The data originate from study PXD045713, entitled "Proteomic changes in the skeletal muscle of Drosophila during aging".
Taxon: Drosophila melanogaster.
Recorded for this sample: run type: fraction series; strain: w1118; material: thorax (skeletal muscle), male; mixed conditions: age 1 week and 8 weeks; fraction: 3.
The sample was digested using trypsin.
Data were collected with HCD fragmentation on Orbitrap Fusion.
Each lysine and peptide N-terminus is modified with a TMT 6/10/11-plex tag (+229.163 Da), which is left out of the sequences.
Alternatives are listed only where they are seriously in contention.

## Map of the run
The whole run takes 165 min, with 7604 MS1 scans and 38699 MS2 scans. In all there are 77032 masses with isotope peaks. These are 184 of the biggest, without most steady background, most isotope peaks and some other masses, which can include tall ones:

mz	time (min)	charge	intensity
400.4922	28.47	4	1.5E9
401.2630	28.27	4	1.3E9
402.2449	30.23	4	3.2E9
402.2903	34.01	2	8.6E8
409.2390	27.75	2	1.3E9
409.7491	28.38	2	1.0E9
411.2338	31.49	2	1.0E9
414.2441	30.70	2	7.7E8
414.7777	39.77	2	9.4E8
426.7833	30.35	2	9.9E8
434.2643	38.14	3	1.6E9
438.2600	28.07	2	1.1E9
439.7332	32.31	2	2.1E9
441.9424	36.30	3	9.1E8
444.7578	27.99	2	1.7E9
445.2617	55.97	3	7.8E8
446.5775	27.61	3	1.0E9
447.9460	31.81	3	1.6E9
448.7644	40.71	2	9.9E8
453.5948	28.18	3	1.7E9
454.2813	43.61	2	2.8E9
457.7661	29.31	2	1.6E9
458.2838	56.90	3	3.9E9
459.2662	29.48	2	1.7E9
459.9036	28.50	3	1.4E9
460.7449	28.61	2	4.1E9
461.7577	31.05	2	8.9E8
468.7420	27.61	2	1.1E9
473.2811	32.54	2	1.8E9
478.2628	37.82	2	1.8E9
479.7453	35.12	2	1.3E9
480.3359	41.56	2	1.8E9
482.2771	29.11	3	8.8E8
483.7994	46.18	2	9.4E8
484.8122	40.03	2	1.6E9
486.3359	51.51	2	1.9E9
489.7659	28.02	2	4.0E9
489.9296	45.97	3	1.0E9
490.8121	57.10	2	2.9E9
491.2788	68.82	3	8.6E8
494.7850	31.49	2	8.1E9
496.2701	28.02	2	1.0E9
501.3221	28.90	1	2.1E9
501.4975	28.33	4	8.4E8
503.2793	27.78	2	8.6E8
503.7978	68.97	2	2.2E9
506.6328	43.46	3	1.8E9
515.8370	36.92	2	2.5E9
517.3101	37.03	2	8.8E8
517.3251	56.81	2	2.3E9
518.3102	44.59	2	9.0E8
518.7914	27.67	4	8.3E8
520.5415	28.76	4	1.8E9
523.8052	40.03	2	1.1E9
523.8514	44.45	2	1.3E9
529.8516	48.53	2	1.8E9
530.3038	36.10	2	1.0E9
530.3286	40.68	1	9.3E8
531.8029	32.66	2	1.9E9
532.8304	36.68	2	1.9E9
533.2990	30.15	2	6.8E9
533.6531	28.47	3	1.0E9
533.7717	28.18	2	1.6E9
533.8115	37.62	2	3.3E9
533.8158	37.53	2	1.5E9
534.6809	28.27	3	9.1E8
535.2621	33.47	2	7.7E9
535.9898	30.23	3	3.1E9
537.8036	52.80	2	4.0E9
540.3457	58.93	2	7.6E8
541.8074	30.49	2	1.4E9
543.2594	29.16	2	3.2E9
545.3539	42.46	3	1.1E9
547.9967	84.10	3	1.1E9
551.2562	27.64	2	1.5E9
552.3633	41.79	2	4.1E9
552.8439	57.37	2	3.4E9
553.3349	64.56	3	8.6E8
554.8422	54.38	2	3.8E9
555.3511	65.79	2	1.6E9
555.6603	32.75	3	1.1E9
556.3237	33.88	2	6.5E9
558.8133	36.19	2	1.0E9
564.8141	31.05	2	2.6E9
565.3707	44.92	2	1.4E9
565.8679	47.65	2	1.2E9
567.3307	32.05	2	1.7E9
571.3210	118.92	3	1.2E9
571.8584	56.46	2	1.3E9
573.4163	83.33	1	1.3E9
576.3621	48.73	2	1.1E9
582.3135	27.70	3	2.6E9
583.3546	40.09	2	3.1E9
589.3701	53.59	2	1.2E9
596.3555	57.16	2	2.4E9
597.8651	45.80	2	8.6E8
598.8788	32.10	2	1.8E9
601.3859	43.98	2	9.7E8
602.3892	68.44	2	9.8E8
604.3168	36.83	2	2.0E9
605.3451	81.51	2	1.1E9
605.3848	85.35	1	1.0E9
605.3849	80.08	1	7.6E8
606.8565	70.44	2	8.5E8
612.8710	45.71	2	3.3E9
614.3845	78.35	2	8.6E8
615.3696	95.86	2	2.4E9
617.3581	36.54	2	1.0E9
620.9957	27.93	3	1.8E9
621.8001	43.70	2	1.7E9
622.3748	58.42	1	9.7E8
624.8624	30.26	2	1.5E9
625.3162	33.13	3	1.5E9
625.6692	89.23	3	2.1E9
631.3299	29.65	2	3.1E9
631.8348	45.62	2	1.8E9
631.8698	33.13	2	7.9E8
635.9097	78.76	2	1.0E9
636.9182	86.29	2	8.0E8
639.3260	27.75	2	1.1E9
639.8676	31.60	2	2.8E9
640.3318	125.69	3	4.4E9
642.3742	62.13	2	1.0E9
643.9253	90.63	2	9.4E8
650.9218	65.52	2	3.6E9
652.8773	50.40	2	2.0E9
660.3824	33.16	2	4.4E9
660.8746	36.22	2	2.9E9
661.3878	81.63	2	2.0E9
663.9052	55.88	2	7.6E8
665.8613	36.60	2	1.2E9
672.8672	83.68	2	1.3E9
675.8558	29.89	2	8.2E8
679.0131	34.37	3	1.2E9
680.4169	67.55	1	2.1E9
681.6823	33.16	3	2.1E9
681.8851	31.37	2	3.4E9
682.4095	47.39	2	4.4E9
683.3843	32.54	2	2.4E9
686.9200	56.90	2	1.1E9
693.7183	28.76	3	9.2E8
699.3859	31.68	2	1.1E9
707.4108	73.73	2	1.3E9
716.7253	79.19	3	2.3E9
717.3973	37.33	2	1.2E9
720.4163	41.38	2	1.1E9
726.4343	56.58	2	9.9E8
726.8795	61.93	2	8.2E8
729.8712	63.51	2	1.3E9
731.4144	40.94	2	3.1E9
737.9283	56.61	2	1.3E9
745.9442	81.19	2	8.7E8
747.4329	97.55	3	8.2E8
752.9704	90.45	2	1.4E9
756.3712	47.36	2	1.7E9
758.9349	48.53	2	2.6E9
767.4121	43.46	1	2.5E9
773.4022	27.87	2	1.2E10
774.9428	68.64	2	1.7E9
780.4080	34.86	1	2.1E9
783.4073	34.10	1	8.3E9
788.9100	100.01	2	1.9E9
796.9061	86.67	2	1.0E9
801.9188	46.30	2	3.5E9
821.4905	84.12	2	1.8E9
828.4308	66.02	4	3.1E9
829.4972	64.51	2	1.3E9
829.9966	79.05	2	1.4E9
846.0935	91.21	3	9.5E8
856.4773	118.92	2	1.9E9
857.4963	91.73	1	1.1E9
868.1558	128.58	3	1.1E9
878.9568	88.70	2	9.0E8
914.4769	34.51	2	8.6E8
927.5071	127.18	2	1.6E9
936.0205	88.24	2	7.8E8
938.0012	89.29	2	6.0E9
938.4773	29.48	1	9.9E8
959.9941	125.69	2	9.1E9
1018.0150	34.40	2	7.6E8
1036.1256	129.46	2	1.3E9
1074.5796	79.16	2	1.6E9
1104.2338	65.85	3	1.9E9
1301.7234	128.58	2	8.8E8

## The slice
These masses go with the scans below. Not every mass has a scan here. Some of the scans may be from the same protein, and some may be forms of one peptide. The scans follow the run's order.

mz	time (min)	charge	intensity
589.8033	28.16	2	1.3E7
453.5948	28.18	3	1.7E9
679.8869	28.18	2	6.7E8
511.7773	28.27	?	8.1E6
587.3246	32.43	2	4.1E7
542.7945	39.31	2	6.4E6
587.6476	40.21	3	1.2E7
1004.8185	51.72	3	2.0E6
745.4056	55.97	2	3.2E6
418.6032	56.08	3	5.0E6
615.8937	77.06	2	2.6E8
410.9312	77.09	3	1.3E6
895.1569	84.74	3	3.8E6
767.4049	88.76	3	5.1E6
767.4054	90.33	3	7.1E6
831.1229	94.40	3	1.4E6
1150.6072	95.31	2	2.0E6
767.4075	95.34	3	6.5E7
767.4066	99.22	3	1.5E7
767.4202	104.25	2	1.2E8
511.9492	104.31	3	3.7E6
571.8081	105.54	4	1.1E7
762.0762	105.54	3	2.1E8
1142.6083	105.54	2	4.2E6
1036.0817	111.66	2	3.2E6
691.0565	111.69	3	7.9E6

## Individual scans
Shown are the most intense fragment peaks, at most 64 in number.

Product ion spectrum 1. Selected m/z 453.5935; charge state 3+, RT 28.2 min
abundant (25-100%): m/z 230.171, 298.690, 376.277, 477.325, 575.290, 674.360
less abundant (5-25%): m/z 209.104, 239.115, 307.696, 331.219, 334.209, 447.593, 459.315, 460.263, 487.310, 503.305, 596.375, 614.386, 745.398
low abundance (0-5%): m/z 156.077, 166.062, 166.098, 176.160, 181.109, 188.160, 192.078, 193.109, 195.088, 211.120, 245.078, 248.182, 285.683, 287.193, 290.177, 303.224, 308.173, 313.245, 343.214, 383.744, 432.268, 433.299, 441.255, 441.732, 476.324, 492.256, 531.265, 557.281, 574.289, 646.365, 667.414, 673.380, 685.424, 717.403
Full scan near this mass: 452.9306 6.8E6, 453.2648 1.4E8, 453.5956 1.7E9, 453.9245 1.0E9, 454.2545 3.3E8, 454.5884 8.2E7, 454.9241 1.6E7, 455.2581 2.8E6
Proposed peptides: {"TEDVAHTK": "very high, 99%"}
From: Isocitrate dehydrogenase (NAD(+)) 3 non-catalytic subunit gamma, isoform A (Idh3g, Q8MT18)
Assignments:
575.29,b3
477.33,y2
298.69,y3-18^2
376.28,y1
230.17,cleaved tag
674.36,b4
745.40,b5
460.26,b2
307.70,y3^2
614.39,y3
209.10,internal AH
459.32,y2-18
334.21,y4-18^2
331.22,b1
239.12,internal HT
596.38,y3-18
447.59,prec-18^3
646.37,a4
717.40,a5
181.11,internal AH-28
432.27,a2
685.42,y4
303.22,a1
343.21,y4^2
492.26,b7^2
557.28,b3-18
383.74,y5-18^2
441.73,b6^2
667.41,y4-18
245.08,internal ED
308.17,internal VAH
441.26,y6-18^2
211.12,internal HT-28

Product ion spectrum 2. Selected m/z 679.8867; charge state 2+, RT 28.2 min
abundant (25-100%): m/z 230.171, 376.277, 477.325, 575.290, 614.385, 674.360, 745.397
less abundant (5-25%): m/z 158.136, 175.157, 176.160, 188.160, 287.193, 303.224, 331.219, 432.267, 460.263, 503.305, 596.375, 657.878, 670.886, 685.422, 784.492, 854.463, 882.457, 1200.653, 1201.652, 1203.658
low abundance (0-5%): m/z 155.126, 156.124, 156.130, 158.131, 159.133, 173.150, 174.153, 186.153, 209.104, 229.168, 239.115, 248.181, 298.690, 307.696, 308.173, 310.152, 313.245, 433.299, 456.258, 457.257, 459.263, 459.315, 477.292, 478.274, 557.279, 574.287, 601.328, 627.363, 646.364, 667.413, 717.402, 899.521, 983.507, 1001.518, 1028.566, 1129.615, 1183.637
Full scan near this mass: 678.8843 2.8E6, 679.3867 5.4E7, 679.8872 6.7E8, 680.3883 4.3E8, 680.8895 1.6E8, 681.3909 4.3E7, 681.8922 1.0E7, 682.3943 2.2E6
The same neutral mass as scan 1, at another charge and at about the same time. Recurring here: scan 1's b2, b3, b4, b5, y1, y2, y3 and y4.
Proposed peptides: {"TEDVAHTK": "very high, 99%"}
From: Isocitrate dehydrogenase (NAD(+)) 3 non-catalytic subunit gamma, isoform A (Idh3g, Q8MT18)
Assignments:
575.29,b3
230.17,cleaved tag
477.33,y2
376.28,y1
614.39,y3
745.40,b5
674.36,b4
685.42,y4
460.26,b2
331.22,b1
670.89,prec-18^2
784.49,y5
303.22,a1
882.46,b6
432.27,a2
596.38,y3-18
854.46,a6
239.12,internal HT
459.32,y2-18
646.36,a4
717.40,a5
899.52,y6
209.10,internal AH
667.41,y4-18
1028.57,y7
983.51,b7
310.15,internal AHT
557.28,b3-18
308.17,internal VAH

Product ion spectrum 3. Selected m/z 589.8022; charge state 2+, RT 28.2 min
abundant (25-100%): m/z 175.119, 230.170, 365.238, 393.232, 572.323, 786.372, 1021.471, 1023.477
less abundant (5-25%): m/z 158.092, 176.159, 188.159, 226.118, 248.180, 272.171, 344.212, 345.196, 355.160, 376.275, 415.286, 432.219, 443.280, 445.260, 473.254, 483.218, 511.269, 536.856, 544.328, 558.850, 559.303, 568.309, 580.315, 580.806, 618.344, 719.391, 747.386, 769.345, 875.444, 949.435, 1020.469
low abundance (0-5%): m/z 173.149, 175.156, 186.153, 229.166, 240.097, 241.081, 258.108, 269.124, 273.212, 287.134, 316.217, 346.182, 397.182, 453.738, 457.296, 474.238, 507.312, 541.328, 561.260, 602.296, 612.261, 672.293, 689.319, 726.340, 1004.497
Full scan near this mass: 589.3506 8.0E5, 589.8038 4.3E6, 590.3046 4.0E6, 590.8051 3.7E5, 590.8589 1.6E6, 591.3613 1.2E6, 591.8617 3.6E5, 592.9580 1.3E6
Proposed peptides: {"YPQEQER": "very high, 99%"}
From: Uncharacterized protein, isoform T (CG3950, M9PDW8)
Assignments:
230.17,cleaved tag
786.37,y6
393.23,b1
175.12,y1
365.24,a1
747.39,b4
618.34,b3
769.35,y6-17
432.22,y3
355.16,internal PQE
158.09,y1-17
483.22,internal PQEQ
719.39,a4
875.44,b5
612.26,internal PQEQE
689.32,y5
287.13,y2-17
561.26,y4
672.29,y5-17

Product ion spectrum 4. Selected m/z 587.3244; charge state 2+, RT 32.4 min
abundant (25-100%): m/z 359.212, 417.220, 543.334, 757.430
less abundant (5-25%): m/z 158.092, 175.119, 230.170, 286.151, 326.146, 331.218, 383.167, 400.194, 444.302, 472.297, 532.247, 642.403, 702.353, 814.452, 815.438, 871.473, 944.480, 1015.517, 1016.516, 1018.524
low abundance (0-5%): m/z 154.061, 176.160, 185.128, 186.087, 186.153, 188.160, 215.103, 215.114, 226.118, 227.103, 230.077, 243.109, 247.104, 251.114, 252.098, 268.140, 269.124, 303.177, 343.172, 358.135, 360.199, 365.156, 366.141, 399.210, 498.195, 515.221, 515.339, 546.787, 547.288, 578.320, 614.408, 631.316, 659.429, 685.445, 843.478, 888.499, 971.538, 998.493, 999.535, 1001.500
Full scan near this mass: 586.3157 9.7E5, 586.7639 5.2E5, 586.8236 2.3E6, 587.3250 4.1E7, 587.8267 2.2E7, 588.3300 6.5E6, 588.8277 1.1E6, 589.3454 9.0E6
Proposed peptides: {"ELAVDGGQR": "very high, 99%"}
From: Uncharacterized protein, isoform T (CG3950, M9PDW8)
Assignments:
417.22,y4
543.33,b3
757.43,b5
359.21,b1
230.17,cleaved tag
175.12,y1
472.30,b2
815.44,y8
642.40,b4
331.22,a1
702.35,y7
871.47,b7
400.19,y4-17
814.45,b6
158.09,y1-17
444.30,a2
532.25,y5
286.15,y2-17
631.32,y6
515.34,a3
515.22,y5-17
578.32,prec-18^2
243.11,internal GGQ
614.41,a4
186.09,internal GQ
343.17,y3-17
358.14,internal DGGQ
215.10,internal VD
230.08,internal DGG
971.54,a8
399.21,y4-18
303.18,y2
360.20,y3
843.48,a7
999.54,b8
185.13,internal LA

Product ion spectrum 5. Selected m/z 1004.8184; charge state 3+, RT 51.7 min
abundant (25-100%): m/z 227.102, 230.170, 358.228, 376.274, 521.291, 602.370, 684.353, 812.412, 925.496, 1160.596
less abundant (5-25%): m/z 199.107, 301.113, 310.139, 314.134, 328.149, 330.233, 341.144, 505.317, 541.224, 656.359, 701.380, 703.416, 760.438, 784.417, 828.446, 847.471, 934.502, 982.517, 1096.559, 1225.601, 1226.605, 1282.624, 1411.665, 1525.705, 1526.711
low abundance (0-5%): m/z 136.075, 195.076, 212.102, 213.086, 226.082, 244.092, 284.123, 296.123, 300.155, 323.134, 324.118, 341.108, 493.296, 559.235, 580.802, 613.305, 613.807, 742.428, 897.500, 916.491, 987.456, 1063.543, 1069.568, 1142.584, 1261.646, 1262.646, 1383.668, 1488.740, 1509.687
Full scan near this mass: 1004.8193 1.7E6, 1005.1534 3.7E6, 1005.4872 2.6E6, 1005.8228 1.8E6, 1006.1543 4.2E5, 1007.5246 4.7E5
Proposed peptides: {"QYYQLGNEGENPETPESSGTPEK": "very high, 99%"}
From: a variant or close relative of Uncharacterized protein, isoform T (CG3950, M9PDW8)
Assignments:
602.37,y3
812.41,b4
1160.60,y9
227.10,internal PE
376.27,y1
684.35,b3
230.17,cleaved tag
521.29,b2
925.50,b5
358.23,b1
934.50,y7
199.11,internal TP
328.15,internal PET
760.44,y5
847.47,y6
1096.56,b7
982.52,b6
1526.71,b11 M+1
1226.61,b8 M+1
784.42,a4
1525.71,b11
703.42,y4
310.14,internal PET-18
1225.60,b8
1411.67,b10
330.23,a1
314.13,internal PES
656.36,a3
341.14,internal ENP
301.11,internal GNE
505.32,y2
1282.62,b9
897.50,a5
1142.58,y9-18
1262.65,y10 M+1
493.30,a2
244.09,internal NE
1063.54,y8
742.43,y5-18
916.49,y7-18
1261.65,y10
296.12,internal PES-18
1383.67,a10
136.08,Imm-Y
559.24,internal PESSGT
212.10,internal NP
580.80,y9^2
226.08,internal NE-18
323.13,internal ENP-18

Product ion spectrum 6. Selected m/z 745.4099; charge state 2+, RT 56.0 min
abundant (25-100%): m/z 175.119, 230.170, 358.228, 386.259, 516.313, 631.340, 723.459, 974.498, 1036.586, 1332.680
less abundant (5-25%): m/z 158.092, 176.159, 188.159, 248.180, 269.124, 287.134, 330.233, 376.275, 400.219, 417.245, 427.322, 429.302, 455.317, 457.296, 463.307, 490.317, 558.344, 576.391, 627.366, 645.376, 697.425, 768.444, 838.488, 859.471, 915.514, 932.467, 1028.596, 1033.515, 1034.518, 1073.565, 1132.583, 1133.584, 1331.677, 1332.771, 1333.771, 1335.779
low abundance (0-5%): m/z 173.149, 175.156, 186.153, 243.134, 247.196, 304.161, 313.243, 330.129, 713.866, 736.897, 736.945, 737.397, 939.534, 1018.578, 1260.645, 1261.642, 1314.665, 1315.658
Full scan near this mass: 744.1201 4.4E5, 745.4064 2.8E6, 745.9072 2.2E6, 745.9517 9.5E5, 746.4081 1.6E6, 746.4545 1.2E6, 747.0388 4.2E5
Proposed peptides: {"QVTSVDDVLER": "high, 90%"}
From: Uncharacterized protein, isoform T (CG3950, M9PDW8)
Assignments:
230.17,cleaved tag
516.31,y4
358.23,b1
175.12,y1
974.50,b7
631.34,y5
457.30,b2
330.23,a1
1034.52,y9 M+1
1133.58,y10 M+1
645.38,b4
1132.58,y10
1033.52,y9
1073.57,b8
859.47,b6
558.34,b3
287.13,y2-17
400.22,y3-17
932.47,y8
429.30,a2
158.09,y1-17
417.25,y3
627.37,b4-18
737.40,prec-17^2 M+1
304.16,y2
330.13,internal VDD
736.90,prec-17^2

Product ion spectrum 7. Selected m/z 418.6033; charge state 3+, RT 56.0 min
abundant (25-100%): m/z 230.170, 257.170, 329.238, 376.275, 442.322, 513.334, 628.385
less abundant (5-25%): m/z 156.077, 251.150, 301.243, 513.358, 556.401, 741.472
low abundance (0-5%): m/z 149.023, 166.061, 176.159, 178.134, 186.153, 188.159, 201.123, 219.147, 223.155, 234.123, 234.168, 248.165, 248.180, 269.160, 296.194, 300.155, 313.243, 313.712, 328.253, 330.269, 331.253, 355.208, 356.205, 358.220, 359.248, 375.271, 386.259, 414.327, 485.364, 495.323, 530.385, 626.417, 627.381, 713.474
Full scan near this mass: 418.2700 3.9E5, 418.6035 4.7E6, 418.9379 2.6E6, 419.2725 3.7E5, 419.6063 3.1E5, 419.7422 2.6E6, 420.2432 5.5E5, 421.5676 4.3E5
Proposed peptides: {"VLADLHK": "very high, 99%"}
From: Uncharacterized protein, isoform C (Dmel\CG12213, A8JQY2)
Assignments:
628.39,b4
376.28,y1
257.17,y2^2
230.17,cleaved tag
442.32,b2
329.24,b1
513.33,y2
513.36,b3
301.24,a1
251.15,internal LH
741.47,b5
313.71,y3^2
223.16,internal LH-28
713.47,a5
414.33,a2
626.42,y3
485.36,a3
359.25,y1-17
300.16,internal LAD
495.32,y2-18

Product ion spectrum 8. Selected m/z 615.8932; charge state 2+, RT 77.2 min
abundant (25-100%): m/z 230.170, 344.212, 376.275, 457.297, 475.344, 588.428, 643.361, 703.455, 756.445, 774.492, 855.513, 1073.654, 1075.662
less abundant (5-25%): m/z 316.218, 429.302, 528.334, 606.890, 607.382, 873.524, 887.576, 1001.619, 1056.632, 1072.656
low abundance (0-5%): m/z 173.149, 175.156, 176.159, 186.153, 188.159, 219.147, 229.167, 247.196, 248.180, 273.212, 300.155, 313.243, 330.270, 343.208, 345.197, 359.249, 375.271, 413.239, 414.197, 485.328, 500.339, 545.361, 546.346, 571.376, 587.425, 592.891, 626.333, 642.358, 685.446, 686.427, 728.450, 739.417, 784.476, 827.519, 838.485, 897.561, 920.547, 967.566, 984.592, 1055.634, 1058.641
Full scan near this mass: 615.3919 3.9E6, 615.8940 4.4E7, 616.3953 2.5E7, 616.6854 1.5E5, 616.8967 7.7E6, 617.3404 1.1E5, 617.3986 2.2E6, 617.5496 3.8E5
Proposed peptides: {"NLADLVK": "very high, 99%"}
From: V-type proton ATPase subunit C (Vha44, Q9V7N5)
Assignments:
643.36,b4
230.17,cleaved tag
588.43,y3
376.28,y1
344.21,b1
756.45,b5
774.49,y5
457.30,b2
855.51,b6
475.34,y2
703.46,y4
528.33,b3
607.38,prec-17^2
429.30,a2
887.58,y6
316.22,a1
606.89,prec-18^2
626.33,b4-17
827.52,a6
728.45,a5
300.16,internal LAD
500.34,a3
686.43,y4-17
739.42,b5-17
685.45,y4-18
359.25,y1-17
838.49,b6-17
413.24,internal LADL

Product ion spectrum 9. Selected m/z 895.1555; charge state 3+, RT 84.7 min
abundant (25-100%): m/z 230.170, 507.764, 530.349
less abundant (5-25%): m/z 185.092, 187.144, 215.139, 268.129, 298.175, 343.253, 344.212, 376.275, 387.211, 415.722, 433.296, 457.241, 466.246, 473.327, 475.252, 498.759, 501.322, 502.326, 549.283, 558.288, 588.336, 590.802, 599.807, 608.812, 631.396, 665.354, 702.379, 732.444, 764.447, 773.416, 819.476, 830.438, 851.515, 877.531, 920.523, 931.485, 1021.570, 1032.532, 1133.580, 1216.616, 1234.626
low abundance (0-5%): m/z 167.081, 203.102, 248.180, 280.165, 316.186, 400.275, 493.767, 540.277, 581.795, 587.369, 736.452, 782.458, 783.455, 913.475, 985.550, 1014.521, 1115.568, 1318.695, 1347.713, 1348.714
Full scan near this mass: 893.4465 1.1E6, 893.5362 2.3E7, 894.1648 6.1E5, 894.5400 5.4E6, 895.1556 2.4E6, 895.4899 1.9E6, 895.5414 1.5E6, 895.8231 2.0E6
Proposed peptides: {"NMINAGTTTTITTITTSTTPGK": "very high, 99%"}
From: Uncharacterized protein, isoform T (CG3950, M9PDW8)
Assignments:
530.35,y3
230.17,cleaved tag
631.40,y4
931.49,b7
376.28,y1
702.38,b4
830.44,b6
185.09,internal TT-18
732.44,y5
773.42,b5
1021.57,y8
819.48,y6
588.34,b3
1216.62,b10-18
920.52,y7
1032.53,b8
475.25,b2
298.18,internal TTI-18
433.30,y2
1234.63,b10
1133.58,b9
215.14,internal TI
457.24,b2-18
344.21,b1
187.14,internal TI-28
203.10,internal TT
913.48,b7-18
1014.52,b8-18
1115.57,b9-18
1348.71,b11 M+1
1347.71,b11
316.19,internal TTI

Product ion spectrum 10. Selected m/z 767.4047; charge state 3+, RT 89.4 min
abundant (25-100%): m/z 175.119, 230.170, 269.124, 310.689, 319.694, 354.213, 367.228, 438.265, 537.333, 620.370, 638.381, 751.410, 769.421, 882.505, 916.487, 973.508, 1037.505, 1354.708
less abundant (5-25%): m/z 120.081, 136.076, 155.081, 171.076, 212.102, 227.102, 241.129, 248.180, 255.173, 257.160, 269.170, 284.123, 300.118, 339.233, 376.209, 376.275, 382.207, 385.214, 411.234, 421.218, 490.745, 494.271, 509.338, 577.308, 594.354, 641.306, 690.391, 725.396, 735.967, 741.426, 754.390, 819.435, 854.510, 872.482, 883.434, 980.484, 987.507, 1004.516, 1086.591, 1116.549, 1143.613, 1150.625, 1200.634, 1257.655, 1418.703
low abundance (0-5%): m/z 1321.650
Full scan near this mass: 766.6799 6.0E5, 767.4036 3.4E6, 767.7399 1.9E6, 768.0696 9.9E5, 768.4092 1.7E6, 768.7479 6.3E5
Proposed peptides: {"HAVTMLPGGGIGPELM(+15.99)GYVR": "very high, 99%"}
From: Isocitrate dehydrogenase (NAD(+)) 3 non-catalytic subunit gamma, isoform A (Idh3g, Q8MT18)
Assignments:
769.42,b5
638.38,b4
973.51,y9-64
882.51,b6
1354.71,y14-64
438.27,b2
537.33,b3
269.12,internal PGGG
310.69,b4-18^2
620.37,b4-18
916.49,y8-64
230.17,cleaved tag
367.23,b1
1037.51,y9
751.41,b5-18
319.69,b4^2
175.12,y1
1257.66,y13-64
741.43,a5
690.39,y6-64
212.10,internal PGG
854.51,a6
494.27,y4
980.48,y8
155.08,internal PG
577.31,y5-64
754.39,y6
641.31,y5
1200.63,y12-64
1150.63,b10
385.21,b5^2
284.12,internal GPE
819.44,y7-64
382.21,internal PGGGI
1086.59,y10-64
227.10,internal PE
257.16,y2-17
269.17,b3^2
1143.61,y11-64
883.43,y7
1418.70,y14
376.21,b5-18^2
509.34,a3
339.23,a1
136.08,Imm-Y
490.75,y8^2
1321.65,y13

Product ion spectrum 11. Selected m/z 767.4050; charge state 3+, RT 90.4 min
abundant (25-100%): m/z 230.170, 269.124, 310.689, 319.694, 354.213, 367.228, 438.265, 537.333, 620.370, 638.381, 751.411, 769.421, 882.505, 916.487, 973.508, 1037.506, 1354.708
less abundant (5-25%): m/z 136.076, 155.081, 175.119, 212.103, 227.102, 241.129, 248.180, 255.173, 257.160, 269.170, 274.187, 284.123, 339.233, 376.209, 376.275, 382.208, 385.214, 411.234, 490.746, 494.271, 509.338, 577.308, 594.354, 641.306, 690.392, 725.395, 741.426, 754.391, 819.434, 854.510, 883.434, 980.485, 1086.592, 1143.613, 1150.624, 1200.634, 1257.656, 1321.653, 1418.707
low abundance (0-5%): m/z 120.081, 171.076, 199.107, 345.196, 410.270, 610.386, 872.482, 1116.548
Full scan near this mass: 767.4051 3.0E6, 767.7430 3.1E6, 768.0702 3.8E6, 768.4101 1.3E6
Same precursor as scan 10. Shared peaks include that scan's y5, y6, y7, y8, y8^2, y9, y13 and y14.
Proposed peptides: {"HAVTMLPGGGIGPELM(+15.99)GYVR": "very high, 99%"}
From: Isocitrate dehydrogenase (NAD(+)) 3 non-catalytic subunit gamma, isoform A (Idh3g, Q8MT18)
Assignments:
769.42,b5
638.38,b4
973.51,y9-64
882.51,b6
1354.71,y14-64
269.12,internal PGGG
537.33,b3
310.69,b4-18^2
438.27,b2
620.37,b4-18
916.49,y8-64
230.17,cleaved tag
367.23,b1
751.41,b5-18
1037.51,y9
319.69,b4^2
175.12,y1
690.39,y6-64
1257.66,y13-64
494.27,y4
741.43,a5
212.10,internal PGG
980.49,y8
155.08,internal PG
854.51,a6
577.31,y5-64
754.39,y6
641.31,y5
819.43,y7-64
382.21,internal PGGGI
1200.63,y12-64
227.10,internal PE
1086.59,y10-64
385.21,b5^2
284.12,internal GPE
1150.62,b10
1418.71,y14
490.75,y8^2
883.43,y7
269.17,b3^2
257.16,y2-17
1143.61,y11-64
509.34,a3
339.23,a1
1321.65,y13
376.21,b5-18^2
274.19,y2
136.08,Imm-Y
199.11,internal PE-28
410.27,a2
610.39,a4

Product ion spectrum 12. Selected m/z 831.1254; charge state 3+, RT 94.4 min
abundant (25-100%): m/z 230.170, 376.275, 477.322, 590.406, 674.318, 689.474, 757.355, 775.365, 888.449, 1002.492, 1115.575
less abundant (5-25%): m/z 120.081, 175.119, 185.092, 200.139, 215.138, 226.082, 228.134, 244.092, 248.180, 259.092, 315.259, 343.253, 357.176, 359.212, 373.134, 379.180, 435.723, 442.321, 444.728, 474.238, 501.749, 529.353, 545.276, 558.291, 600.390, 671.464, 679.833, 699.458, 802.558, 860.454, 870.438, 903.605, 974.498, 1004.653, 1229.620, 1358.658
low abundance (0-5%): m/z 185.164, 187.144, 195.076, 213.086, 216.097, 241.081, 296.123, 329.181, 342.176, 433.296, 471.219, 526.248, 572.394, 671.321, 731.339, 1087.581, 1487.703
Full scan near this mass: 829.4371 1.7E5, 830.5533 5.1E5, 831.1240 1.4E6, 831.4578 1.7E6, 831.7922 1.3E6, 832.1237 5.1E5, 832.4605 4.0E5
Proposed peptides: {"EDAETININEETTIVITK": "very high, 99%"}
From: Uncharacterized protein, isoform T (CG3950, M9PDW8)
Assignments:
689.47,y4
1002.49,b7
477.32,y2
590.41,y3
376.28,y1
775.37,b5
230.17,cleaved tag
888.45,b6
1115.58,b8
674.32,b4
757.36,b5-18
244.09,internal NE
802.56,y5
870.44,b6-18
474.24,b2
228.13,internal IN
903.61,y6
1229.62,b9
373.13,internal NEE
545.28,b3
1004.65,y7
974.50,a7
200.14,internal IN-28
215.14,internal TI
860.45,a6
357.18,internal INE
671.46,y4-18
1358.66,b10
259.09,internal EE
359.21,b1
226.08,internal NE-18
572.39,y3-18
216.10,internal NE-28
329.18,internal TIN
471.22,internal NINE
1487.70,b11
342.18,internal NIN
1087.58,a8
241.08,internal EE-18
187.14,internal TI-28

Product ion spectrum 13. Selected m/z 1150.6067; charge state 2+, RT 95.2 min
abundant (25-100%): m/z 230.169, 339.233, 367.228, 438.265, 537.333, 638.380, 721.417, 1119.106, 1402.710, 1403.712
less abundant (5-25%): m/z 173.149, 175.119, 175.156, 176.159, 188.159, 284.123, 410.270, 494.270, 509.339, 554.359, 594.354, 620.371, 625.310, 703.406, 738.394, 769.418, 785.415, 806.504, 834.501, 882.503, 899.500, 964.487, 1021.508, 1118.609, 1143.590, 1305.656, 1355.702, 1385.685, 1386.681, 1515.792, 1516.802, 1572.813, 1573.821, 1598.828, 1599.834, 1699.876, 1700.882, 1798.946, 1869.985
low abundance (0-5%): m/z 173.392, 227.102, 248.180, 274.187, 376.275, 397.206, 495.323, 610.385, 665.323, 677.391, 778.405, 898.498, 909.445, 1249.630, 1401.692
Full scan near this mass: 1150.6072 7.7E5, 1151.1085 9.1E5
Same neutral mass as scan 11, at another charge, but 5 min later. A modification may sit on another residue here, which would move the fragments between the two sites. Recurring here: that scan's b1, b2, b3, b4, y1, y2 and y4.
Proposed peptides: {"HAVTM(+15.99)LPGGGIGPELMGYVR": "very high, 99%"}
From: Isocitrate dehydrogenase (NAD(+)) 3 non-catalytic subunit gamma, isoform A (Idh3g, Q8MT18)
Assignments:
230.17,cleaved tag
367.23,b1
438.27,b2
1403.71,y14 M+1
1402.71,y14
537.33,b3
339.23,a1
721.42,b5-64
638.38,b4
1700.88,y17-64 M+1
175.12,y1
738.39,y6
834.50,b6-64
410.27,a2
1699.88,y17-64
620.37,b4-18
1118.61,prec-64^2
1869.99,y19-64
509.34,a3
1599.83,y16-64 M+1
785.42,b5
1798.95,y18-64
1598.83,y16-64
1021.51,y9
494.27,y4
1515.79,y15
1305.66,y13
1386.68,y14-17 M+1
625.31,y5
964.49,y8
1385.69,y14-17
284.12,internal GPE
610.39,a4
898.50,b6
227.10,internal PE
274.19,y2
397.21,internal IGPE

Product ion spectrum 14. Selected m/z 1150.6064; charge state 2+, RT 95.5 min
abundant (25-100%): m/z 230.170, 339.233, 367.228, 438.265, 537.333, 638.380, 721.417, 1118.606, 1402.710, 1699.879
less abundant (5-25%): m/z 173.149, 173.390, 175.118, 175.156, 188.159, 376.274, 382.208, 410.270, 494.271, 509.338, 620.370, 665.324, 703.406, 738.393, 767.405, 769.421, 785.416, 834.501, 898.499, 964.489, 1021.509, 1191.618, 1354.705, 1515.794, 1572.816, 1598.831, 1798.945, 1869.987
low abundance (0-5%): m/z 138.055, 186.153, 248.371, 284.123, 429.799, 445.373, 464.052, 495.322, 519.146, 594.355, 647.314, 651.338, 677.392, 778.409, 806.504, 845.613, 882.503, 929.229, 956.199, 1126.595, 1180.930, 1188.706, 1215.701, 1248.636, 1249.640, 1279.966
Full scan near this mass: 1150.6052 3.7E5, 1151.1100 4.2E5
Same precursor as scan 13 and at about the same time. Shared peaks include that scan's b6, y1, y4, y6, y8, y9, y14 and y15.
Proposed peptides: {"HAVTM(+15.99)LPGGGIGPELMGYVR": "very high, 99%"}
From: Isocitrate dehydrogenase (NAD(+)) 3 non-catalytic subunit gamma, isoform A (Idh3g, Q8MT18)
Assignments:
230.17,cleaved tag
438.27,b2
367.23,b1
1402.71,y14
537.33,b3
339.23,a1
721.42,b5-64
638.38,b4
1118.61,prec-64^2
1699.88,y17-64
1869.99,y19-64
175.12,y1
410.27,a2
738.39,y6
509.34,a3
1798.95,y18-64
785.42,b5
834.50,b6-64
898.50,b6
1515.79,y15
1021.51,y9
1598.83,y16-64
620.37,b4-18
382.21,internal PGGGI
964.49,y8
1191.62,y11
494.27,y4
767.41,b5-18
1249.64,y12 M+1
1215.70,b11-64
1248.64,y12
284.12,internal GPE

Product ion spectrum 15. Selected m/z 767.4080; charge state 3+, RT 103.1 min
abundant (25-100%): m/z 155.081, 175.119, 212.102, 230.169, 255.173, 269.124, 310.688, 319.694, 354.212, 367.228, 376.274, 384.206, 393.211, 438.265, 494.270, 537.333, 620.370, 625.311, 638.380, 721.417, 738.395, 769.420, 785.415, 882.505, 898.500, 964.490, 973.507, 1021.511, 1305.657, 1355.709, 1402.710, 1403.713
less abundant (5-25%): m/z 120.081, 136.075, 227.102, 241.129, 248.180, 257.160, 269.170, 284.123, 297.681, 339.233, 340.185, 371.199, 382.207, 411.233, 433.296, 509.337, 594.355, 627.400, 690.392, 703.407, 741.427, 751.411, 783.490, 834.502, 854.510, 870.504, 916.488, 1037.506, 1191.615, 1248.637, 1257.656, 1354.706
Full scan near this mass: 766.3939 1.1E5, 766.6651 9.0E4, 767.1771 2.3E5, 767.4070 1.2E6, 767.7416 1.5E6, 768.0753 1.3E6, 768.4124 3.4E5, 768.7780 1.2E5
Same neutral mass as scan 13, at another charge, but 8 min later. The peaks in common include scan 13's y1, y4, y5, y6, y8, y9, y13 and y14.
Proposed peptides: {"HAVTM(+15.99)LPGGGIGPELMGYVR": "very high, 99%"}
From: Isocitrate dehydrogenase (NAD(+)) 3 non-catalytic subunit gamma, isoform A (Idh3g, Q8MT18)
Assignments:
1021.51,y9
310.69,b4-18^2
638.38,b4
537.33,b3
438.27,b2
269.12,internal PGGG
230.17,cleaved tag
1403.71,y14 M+1
367.23,b1
620.37,b4-18
1402.71,y14
964.49,y8
393.21,b5^2
785.42,b5
319.69,b4^2
384.21,b5-18^2
494.27,y4
898.50,b6
721.42,b5-64
175.12,y1
212.10,internal PGG
155.08,internal PG
738.40,y6
1305.66,y13
625.31,y5
284.12,internal GPE
834.50,b6-64
227.10,internal PE
382.21,internal PGGGI
870.50,a6
339.23,a1
1248.64,y12
269.17,b3^2
136.08,Imm-Y
509.34,a3
257.16,y2-17
340.19,internal PEL
1191.62,y11

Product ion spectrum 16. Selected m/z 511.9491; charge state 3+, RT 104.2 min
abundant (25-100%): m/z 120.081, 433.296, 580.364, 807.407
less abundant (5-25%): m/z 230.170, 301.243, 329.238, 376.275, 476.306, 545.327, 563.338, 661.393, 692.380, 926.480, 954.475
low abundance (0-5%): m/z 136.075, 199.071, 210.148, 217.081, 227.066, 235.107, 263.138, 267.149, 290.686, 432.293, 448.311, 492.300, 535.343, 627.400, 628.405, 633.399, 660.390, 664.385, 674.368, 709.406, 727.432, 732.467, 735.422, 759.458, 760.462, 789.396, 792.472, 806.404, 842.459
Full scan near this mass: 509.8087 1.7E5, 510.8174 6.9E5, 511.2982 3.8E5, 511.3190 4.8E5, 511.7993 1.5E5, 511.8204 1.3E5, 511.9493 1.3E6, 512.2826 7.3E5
Proposed peptides: {"VFSEDFFGK": "very high, 99%"}
From: E1 ubiquitin-activating enzyme (Uba1, Q8T0L3)
Assignments:
120.08,Imm-F
433.30,y2
807.41,b5
580.36,y3
329.24,b1
230.17,cleaved tag
476.31,b2
692.38,b4
563.34,b3
376.28,y1
954.48,b6
301.24,a1
926.48,a6
545.33,b3-18
664.39,a4
235.11,internal FS
789.40,b5-18
727.43,y4
535.34,a3
290.69,y3^2
448.31,a2
674.37,b4-18
199.07,internal SE-18
217.08,internal SE
842.46,y5

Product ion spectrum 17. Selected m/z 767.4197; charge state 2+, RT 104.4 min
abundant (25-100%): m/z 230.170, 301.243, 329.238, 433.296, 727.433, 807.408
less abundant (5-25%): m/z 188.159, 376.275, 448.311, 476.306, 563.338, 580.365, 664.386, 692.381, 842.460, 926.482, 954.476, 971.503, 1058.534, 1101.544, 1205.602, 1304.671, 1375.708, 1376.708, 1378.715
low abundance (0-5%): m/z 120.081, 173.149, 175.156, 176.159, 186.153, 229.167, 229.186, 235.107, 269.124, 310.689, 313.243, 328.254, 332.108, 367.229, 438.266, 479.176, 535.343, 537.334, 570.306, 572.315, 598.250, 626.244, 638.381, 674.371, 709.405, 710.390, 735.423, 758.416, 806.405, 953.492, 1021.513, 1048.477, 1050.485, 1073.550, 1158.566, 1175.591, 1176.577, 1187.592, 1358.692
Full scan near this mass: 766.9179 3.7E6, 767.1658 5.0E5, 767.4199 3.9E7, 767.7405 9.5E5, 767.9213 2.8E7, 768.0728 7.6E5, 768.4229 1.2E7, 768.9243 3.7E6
The same neutral mass as scan 16, at another charge and at about the same time. Recurring here: scan 16's b4, b5, b6, y1, y2, y3, y4 and y5.
Proposed peptides: {"VFSEDFFGK": "very high, 99%"}
From: E1 ubiquitin-activating enzyme (Uba1, Q8T0L3)
Assignments:
230.17,cleaved tag
807.41,b5
329.24,b1
727.43,y4
301.24,a1
433.30,y2
1205.60,y8
580.37,y3
476.31,b2
954.48,b6
1058.53,y7
376.28,y1
842.46,y5
692.38,b4
563.34,b3
1101.54,b7
971.50,y6
664.39,a4
926.48,a6
448.31,a2
1073.55,a7
758.42,prec-18^2
120.08,Imm-F
1158.57,b8
479.18,internal FSED
535.34,a3
332.11,internal SED
953.49,y6-18
235.11,internal FS
674.37,b4-18
1187.59,y8-18

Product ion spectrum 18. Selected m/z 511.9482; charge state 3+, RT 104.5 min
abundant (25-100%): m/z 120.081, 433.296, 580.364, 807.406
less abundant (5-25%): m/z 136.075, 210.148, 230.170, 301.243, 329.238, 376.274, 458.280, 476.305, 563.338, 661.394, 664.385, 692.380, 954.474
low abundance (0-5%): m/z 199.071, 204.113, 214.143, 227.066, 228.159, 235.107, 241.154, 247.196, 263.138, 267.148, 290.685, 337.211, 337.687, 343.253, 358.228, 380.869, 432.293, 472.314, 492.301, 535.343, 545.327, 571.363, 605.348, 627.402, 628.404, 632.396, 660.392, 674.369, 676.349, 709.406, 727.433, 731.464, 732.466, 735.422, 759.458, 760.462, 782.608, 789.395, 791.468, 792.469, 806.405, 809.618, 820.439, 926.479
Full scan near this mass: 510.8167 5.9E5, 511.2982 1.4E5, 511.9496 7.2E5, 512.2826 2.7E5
Same neutral mass as scan 17, at another charge and at about the same time. Shared peaks include that scan's b3, b4, b5, b6, y1, y2, y3 and y4.
Proposed peptides: {"VFSEDFFGK": "very high, 99%"}
From: E1 ubiquitin-activating enzyme (Uba1, Q8T0L3)
Assignments:
120.08,Imm-F
433.30,y2
807.41,b5
580.36,y3
230.17,cleaved tag
329.24,b1
692.38,b4
476.31,b2
376.27,y1
563.34,b3
954.47,b6
301.24,a1
664.39,a4
545.33,b3-18
926.48,a6
674.37,b4-18
235.11,internal FS
789.40,b5-18
727.43,y4
535.34,a3
290.69,y3^2

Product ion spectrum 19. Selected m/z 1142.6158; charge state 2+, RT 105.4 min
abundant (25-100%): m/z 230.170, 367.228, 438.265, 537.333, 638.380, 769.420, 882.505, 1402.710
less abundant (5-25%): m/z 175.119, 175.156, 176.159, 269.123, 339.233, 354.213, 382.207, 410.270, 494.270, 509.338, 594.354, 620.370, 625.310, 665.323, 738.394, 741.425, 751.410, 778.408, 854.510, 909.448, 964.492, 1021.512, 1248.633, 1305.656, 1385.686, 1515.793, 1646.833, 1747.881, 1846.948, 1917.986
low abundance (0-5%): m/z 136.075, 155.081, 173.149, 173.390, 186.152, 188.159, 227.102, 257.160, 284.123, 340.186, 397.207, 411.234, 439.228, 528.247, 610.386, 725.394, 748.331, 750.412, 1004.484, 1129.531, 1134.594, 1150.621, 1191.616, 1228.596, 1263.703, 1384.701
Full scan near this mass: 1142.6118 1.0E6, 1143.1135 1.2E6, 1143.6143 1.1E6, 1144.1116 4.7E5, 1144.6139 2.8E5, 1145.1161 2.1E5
Relative to scan 10, this peptide measures about 15.98 Da lighter. Recurring here: that scan's b2, b3, b4, b5, b6, b10, y1 and y4. Shifted by that mass: that scan's y8 to 964.49, y9 to 1021.51, y13 to 1305.66, y14 to 1402.71.
Proposed peptides: {"HAVTMLPGGGIGPELMGYVR": "high, 90%"}
From: Isocitrate dehydrogenase (NAD(+)) 3 non-catalytic subunit gamma, isoform A (Idh3g, Q8MT18)
Assignments:
1402.71,y14
230.17,cleaved tag
438.27,b2
367.23,b1
537.33,b3
638.38,b4
769.42,b5
882.51,b6
339.23,a1
738.39,y6
1747.88,y17
751.41,b5-18
1515.79,y15
620.37,b4-18
175.12,y1
1917.99,y19
741.43,a5
509.34,a3
854.51,a6
410.27,a2
1846.95,y18
1646.83,y16
1021.51,y9
1385.69,y14-17
1305.66,y13
964.49,y8
494.27,y4
382.21,internal PGGGI
1248.63,y12
625.31,y5
269.12,internal PGGG
1004.48,y9-17
1134.59,y10
227.10,internal PE
1263.70,b11
1191.62,y11
1150.62,b10
610.39,a4
439.23,internal PGGGIG
1384.70,y14-18
284.12,internal GPE
397.21,internal IGPE
340.19,internal PEL
257.16,y2-17
155.08,internal PG
136.08,Imm-Y
528.25,internal PELMG

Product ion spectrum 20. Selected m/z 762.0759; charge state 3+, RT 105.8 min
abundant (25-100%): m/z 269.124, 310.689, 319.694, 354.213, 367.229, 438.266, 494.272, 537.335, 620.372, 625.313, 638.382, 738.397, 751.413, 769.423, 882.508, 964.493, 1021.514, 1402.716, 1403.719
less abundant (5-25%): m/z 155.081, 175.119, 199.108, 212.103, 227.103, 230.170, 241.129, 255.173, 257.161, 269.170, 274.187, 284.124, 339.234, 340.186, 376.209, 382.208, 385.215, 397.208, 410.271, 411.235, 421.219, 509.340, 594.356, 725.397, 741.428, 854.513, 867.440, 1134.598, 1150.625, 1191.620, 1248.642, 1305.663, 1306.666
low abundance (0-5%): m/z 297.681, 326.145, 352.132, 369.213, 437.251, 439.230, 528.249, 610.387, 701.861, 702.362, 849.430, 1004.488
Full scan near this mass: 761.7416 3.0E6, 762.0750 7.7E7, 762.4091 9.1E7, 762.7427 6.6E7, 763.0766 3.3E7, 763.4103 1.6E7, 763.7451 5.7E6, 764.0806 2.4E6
Same neutral mass as scan 19, at another charge and at about the same time. The peaks in common include scan 19's y6, y8, y9, y10, y11, y12, y13 and y14.
Proposed peptides: {"HAVTMLPGGGIGPELMGYVR": "very high, 99%"}
From: Isocitrate dehydrogenase (NAD(+)) 3 non-catalytic subunit gamma, isoform A (Idh3g, Q8MT18)
Assignments:
638.38,b4
769.42,b5
1021.51,y9
269.12,internal PGGG
882.51,b6
310.69,b4-18^2
537.34,b3
438.27,b2
620.37,b4-18
964.49,y8
367.23,b1
319.69,b4^2
738.40,y6
1403.72,y14 M+1
751.41,b5-18
625.31,y5
1402.72,y14
494.27,y4
212.10,internal PGG
155.08,internal PG
175.12,y1
741.43,a5
230.17,cleaved tag
284.12,internal GPE
854.51,a6
1306.67,y13 M+1
1305.66,y13
227.10,internal PE
382.21,internal PGGGI
867.44,y7
257.16,y2-17
385.22,b5^2
340.19,internal PEL
269.17,b3^2
509.34,a3
339.23,a1
1248.64,y12
376.21,b5-18^2
1191.62,y11
1134.60,y10
397.21,internal IGPE
1150.63,b10
410.27,a2
274.19,y2
199.11,internal PE-28
439.23,internal PGGGIG
1004.49,y9-17
352.13,internal MGY
702.36,y14^2 M+1
610.39,a4
437.25,y3
849.43,y7-18
528.25,internal PELMG
701.86,y14^2

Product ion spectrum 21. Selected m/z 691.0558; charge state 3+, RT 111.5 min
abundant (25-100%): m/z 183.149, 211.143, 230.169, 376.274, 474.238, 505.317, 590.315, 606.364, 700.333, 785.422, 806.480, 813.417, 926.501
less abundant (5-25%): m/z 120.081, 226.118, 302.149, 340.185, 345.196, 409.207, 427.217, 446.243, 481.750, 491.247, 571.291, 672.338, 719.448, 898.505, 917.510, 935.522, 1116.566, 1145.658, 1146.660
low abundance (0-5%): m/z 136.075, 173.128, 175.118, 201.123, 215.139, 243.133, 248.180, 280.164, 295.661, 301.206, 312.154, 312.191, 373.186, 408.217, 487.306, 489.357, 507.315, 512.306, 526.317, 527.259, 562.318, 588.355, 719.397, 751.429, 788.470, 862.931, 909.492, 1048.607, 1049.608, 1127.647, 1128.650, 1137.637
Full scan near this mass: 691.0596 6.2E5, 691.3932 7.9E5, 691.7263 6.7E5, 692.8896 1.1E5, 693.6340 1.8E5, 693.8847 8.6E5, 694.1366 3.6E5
Proposed peptides: {"DEPEIIPIESLTEK": "very high, 99%"}
From: Uncharacterized protein, isoform T (CG3950, M9PDW8)
Assignments:
700.33,b4
813.42,b5
606.36,y3
926.50,b6
376.27,y1
183.15,internal IP-28
505.32,y2
211.14,internal IP
474.24,b2
806.48,y5
230.17,cleaved tag
785.42,a5
935.52,y6
1146.66,y8 M+1
340.19,internal PEI
1145.66,y8
719.45,y4
672.34,a4
898.51,a6
345.20,b1
427.22,internal PIES
917.51,y6-18
446.24,a2
571.29,b3
173.13,internal SL-28
1049.61,y7 M+1
1048.61,y7
788.47,y5-18
1128.65,y8-18 M+1
487.31,y2-18
201.12,internal SL
1127.65,y8-18
243.13,internal EI
588.36,y3-18
215.14,internal LT

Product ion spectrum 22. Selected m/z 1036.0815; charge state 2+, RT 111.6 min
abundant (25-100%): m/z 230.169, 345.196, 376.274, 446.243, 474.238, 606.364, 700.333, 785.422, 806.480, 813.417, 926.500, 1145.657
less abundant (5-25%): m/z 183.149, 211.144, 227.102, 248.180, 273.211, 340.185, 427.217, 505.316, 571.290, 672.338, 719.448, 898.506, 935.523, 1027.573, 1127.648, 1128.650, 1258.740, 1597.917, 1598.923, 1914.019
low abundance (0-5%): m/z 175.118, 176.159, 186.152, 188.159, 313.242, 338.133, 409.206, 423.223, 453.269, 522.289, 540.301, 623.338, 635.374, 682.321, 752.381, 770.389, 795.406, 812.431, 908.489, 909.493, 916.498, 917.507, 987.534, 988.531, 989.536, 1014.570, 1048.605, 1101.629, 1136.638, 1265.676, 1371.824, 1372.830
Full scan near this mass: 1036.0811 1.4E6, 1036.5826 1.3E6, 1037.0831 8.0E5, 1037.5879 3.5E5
The same neutral mass as scan 21, at another charge and at about the same time. Shared peaks include that scan's y1, y2, y3, y4, y5, y6, y7 and y8.
Proposed peptides: {"DEPEIIPIESLTEK": "very high, 99%"}
From: Uncharacterized protein, isoform T (CG3950, M9PDW8)
Assignments:
813.42,b5
700.33,b4
1145.66,y8
474.24,b2
230.17,cleaved tag
926.50,b6
345.20,b1
446.24,a2
376.27,y1
785.42,a5
606.36,y3
806.48,y5
672.34,a4
505.32,y2
340.19,internal PEI
935.52,y6
1258.74,y9
1598.92,y12 M+1
898.51,a6
719.45,y4
227.10,internal EP
571.29,b3
1027.57,prec-17^2
1597.92,y12
1128.65,y8-18 M+1
183.15,internal IP-28
1127.65,y8-18
211.14,internal IP
427.22,internal PIES
453.27,internal PEII
917.51,y6-18
1372.83,y10 M+1
1265.68,b9
1048.61,y7
1136.64,b8
1371.82,y10
795.41,b5-18
540.30,internal PIESL
682.32,b4-18
908.49,b6-18

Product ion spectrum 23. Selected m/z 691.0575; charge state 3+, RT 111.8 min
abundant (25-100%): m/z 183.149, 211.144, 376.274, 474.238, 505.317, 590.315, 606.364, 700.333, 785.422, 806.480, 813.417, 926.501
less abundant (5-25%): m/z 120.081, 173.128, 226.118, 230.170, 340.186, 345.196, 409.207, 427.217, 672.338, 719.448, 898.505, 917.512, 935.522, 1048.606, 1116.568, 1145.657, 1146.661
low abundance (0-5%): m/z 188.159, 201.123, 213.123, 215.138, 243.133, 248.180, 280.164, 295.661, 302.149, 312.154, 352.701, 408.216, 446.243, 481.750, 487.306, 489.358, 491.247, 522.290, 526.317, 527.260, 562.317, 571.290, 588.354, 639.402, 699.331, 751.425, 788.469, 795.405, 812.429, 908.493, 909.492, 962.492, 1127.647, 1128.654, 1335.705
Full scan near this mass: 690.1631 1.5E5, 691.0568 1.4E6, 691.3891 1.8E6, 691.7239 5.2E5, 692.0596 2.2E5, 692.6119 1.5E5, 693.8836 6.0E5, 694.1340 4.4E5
Same neutral mass as scan 22, at another charge and at about the same time. The peaks in common include that scan's y1, y2, y3, y4, y5, y6, y7 and y8.
Proposed peptides: {"DEPEIIPIESLTEK": "very high, 99%"}
From: Uncharacterized protein, isoform T (CG3950, M9PDW8)
Assignments:
813.42,b5
700.33,b4
606.36,y3
926.50,b6
183.15,internal IP-28
376.27,y1
505.32,y2
474.24,b2
806.48,y5
785.42,a5
211.14,internal IP
230.17,cleaved tag
935.52,y6
340.19,internal PEI
1146.66,y8 M+1
1145.66,y8
719.45,y4
672.34,a4
898.51,a6
427.22,internal PIES
917.51,y6-18
345.20,b1
1048.61,y7
173.13,internal SL-28
446.24,a2
571.29,b3
788.47,y5-18
588.35,y3-18
1128.65,y8-18 M+1
487.31,y2-18
201.12,internal SL
1127.65,y8-18
909.49,b6-18 M+1
795.41,b5-18
215.14,internal LT
908.49,b6-18
243.13,internal EI

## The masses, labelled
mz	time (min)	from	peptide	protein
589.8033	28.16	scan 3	YPQEQER	Uncharacterized protein, isoform T (M9PDW8)
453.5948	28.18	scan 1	TEDVAHTK	Idh3g
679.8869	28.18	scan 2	TEDVAHTK	Idh3g
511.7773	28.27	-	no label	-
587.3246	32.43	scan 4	ELAVDGGQR	Uncharacterized protein, isoform T (M9PDW8)
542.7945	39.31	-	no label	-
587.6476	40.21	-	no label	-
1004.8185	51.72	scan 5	QYYQLGNEGENPETPESSGTPEK	a variant or close relative of Uncharacterized protein, isoform T (M9PDW8)
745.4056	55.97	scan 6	QVTSVDDVLER	Uncharacterized protein, isoform T (M9PDW8)
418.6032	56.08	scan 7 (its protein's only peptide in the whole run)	VLADLHK	Uncharacterized protein, isoform C (A8JQY2) (rests on one peptide)
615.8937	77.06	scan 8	NLADLVK	Vha44
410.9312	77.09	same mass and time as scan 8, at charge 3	NLADLVK	Vha44
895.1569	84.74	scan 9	NMINAGTTTTITTITTSTTPGK	Uncharacterized protein, isoform T (M9PDW8)
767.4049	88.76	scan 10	HAVTMLPGGGIGPELM(+15.99)GYVR	Idh3g
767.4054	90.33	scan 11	HAVTMLPGGGIGPELM(+15.99)GYVR	Idh3g
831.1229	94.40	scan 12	EDAETININEETTIVITK	Uncharacterized protein, isoform T (M9PDW8)
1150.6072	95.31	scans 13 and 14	HAVTM(+15.99)LPGGGIGPELMGYVR	Idh3g
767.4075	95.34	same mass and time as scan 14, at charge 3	HAVTM(+15.99)LPGGGIGPELMGYVR	Idh3g
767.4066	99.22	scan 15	HAVTM(+15.99)LPGGGIGPELMGYVR	Idh3g
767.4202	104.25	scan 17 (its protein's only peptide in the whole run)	VFSEDFFGK	Uba1 (rests on one peptide)
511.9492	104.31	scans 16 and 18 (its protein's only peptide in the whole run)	VFSEDFFGK	Uba1 (rests on one peptide)
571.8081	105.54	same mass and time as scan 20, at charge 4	HAVTMLPGGGIGPELMGYVR	Idh3g
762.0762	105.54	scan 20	HAVTMLPGGGIGPELMGYVR	Idh3g
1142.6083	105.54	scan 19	HAVTMLPGGGIGPELMGYVR	Idh3g
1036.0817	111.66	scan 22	DEPEIIPIESLTEK	Uncharacterized protein, isoform T (M9PDW8)
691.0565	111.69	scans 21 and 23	DEPEIIPIESLTEK	Uncharacterized protein, isoform T (M9PDW8)

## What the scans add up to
- Scans 1, 2, 10, 11, 13, 14, 15, 19 and 20: 2 peptides of Isocitrate dehydrogenase (NAD(+)) 3 non-catalytic subunit gamma, isoform A (Idh3g, Q8MT18). These scans cover residues 30-37 and 58-77 of its 402 residues.
- Scans 3, 4, 5, 6, 9, 12, 21, 22 and 23: 7 peptides of Uncharacterized protein, isoform T (CG3950, M9PDW8) or of its close relatives.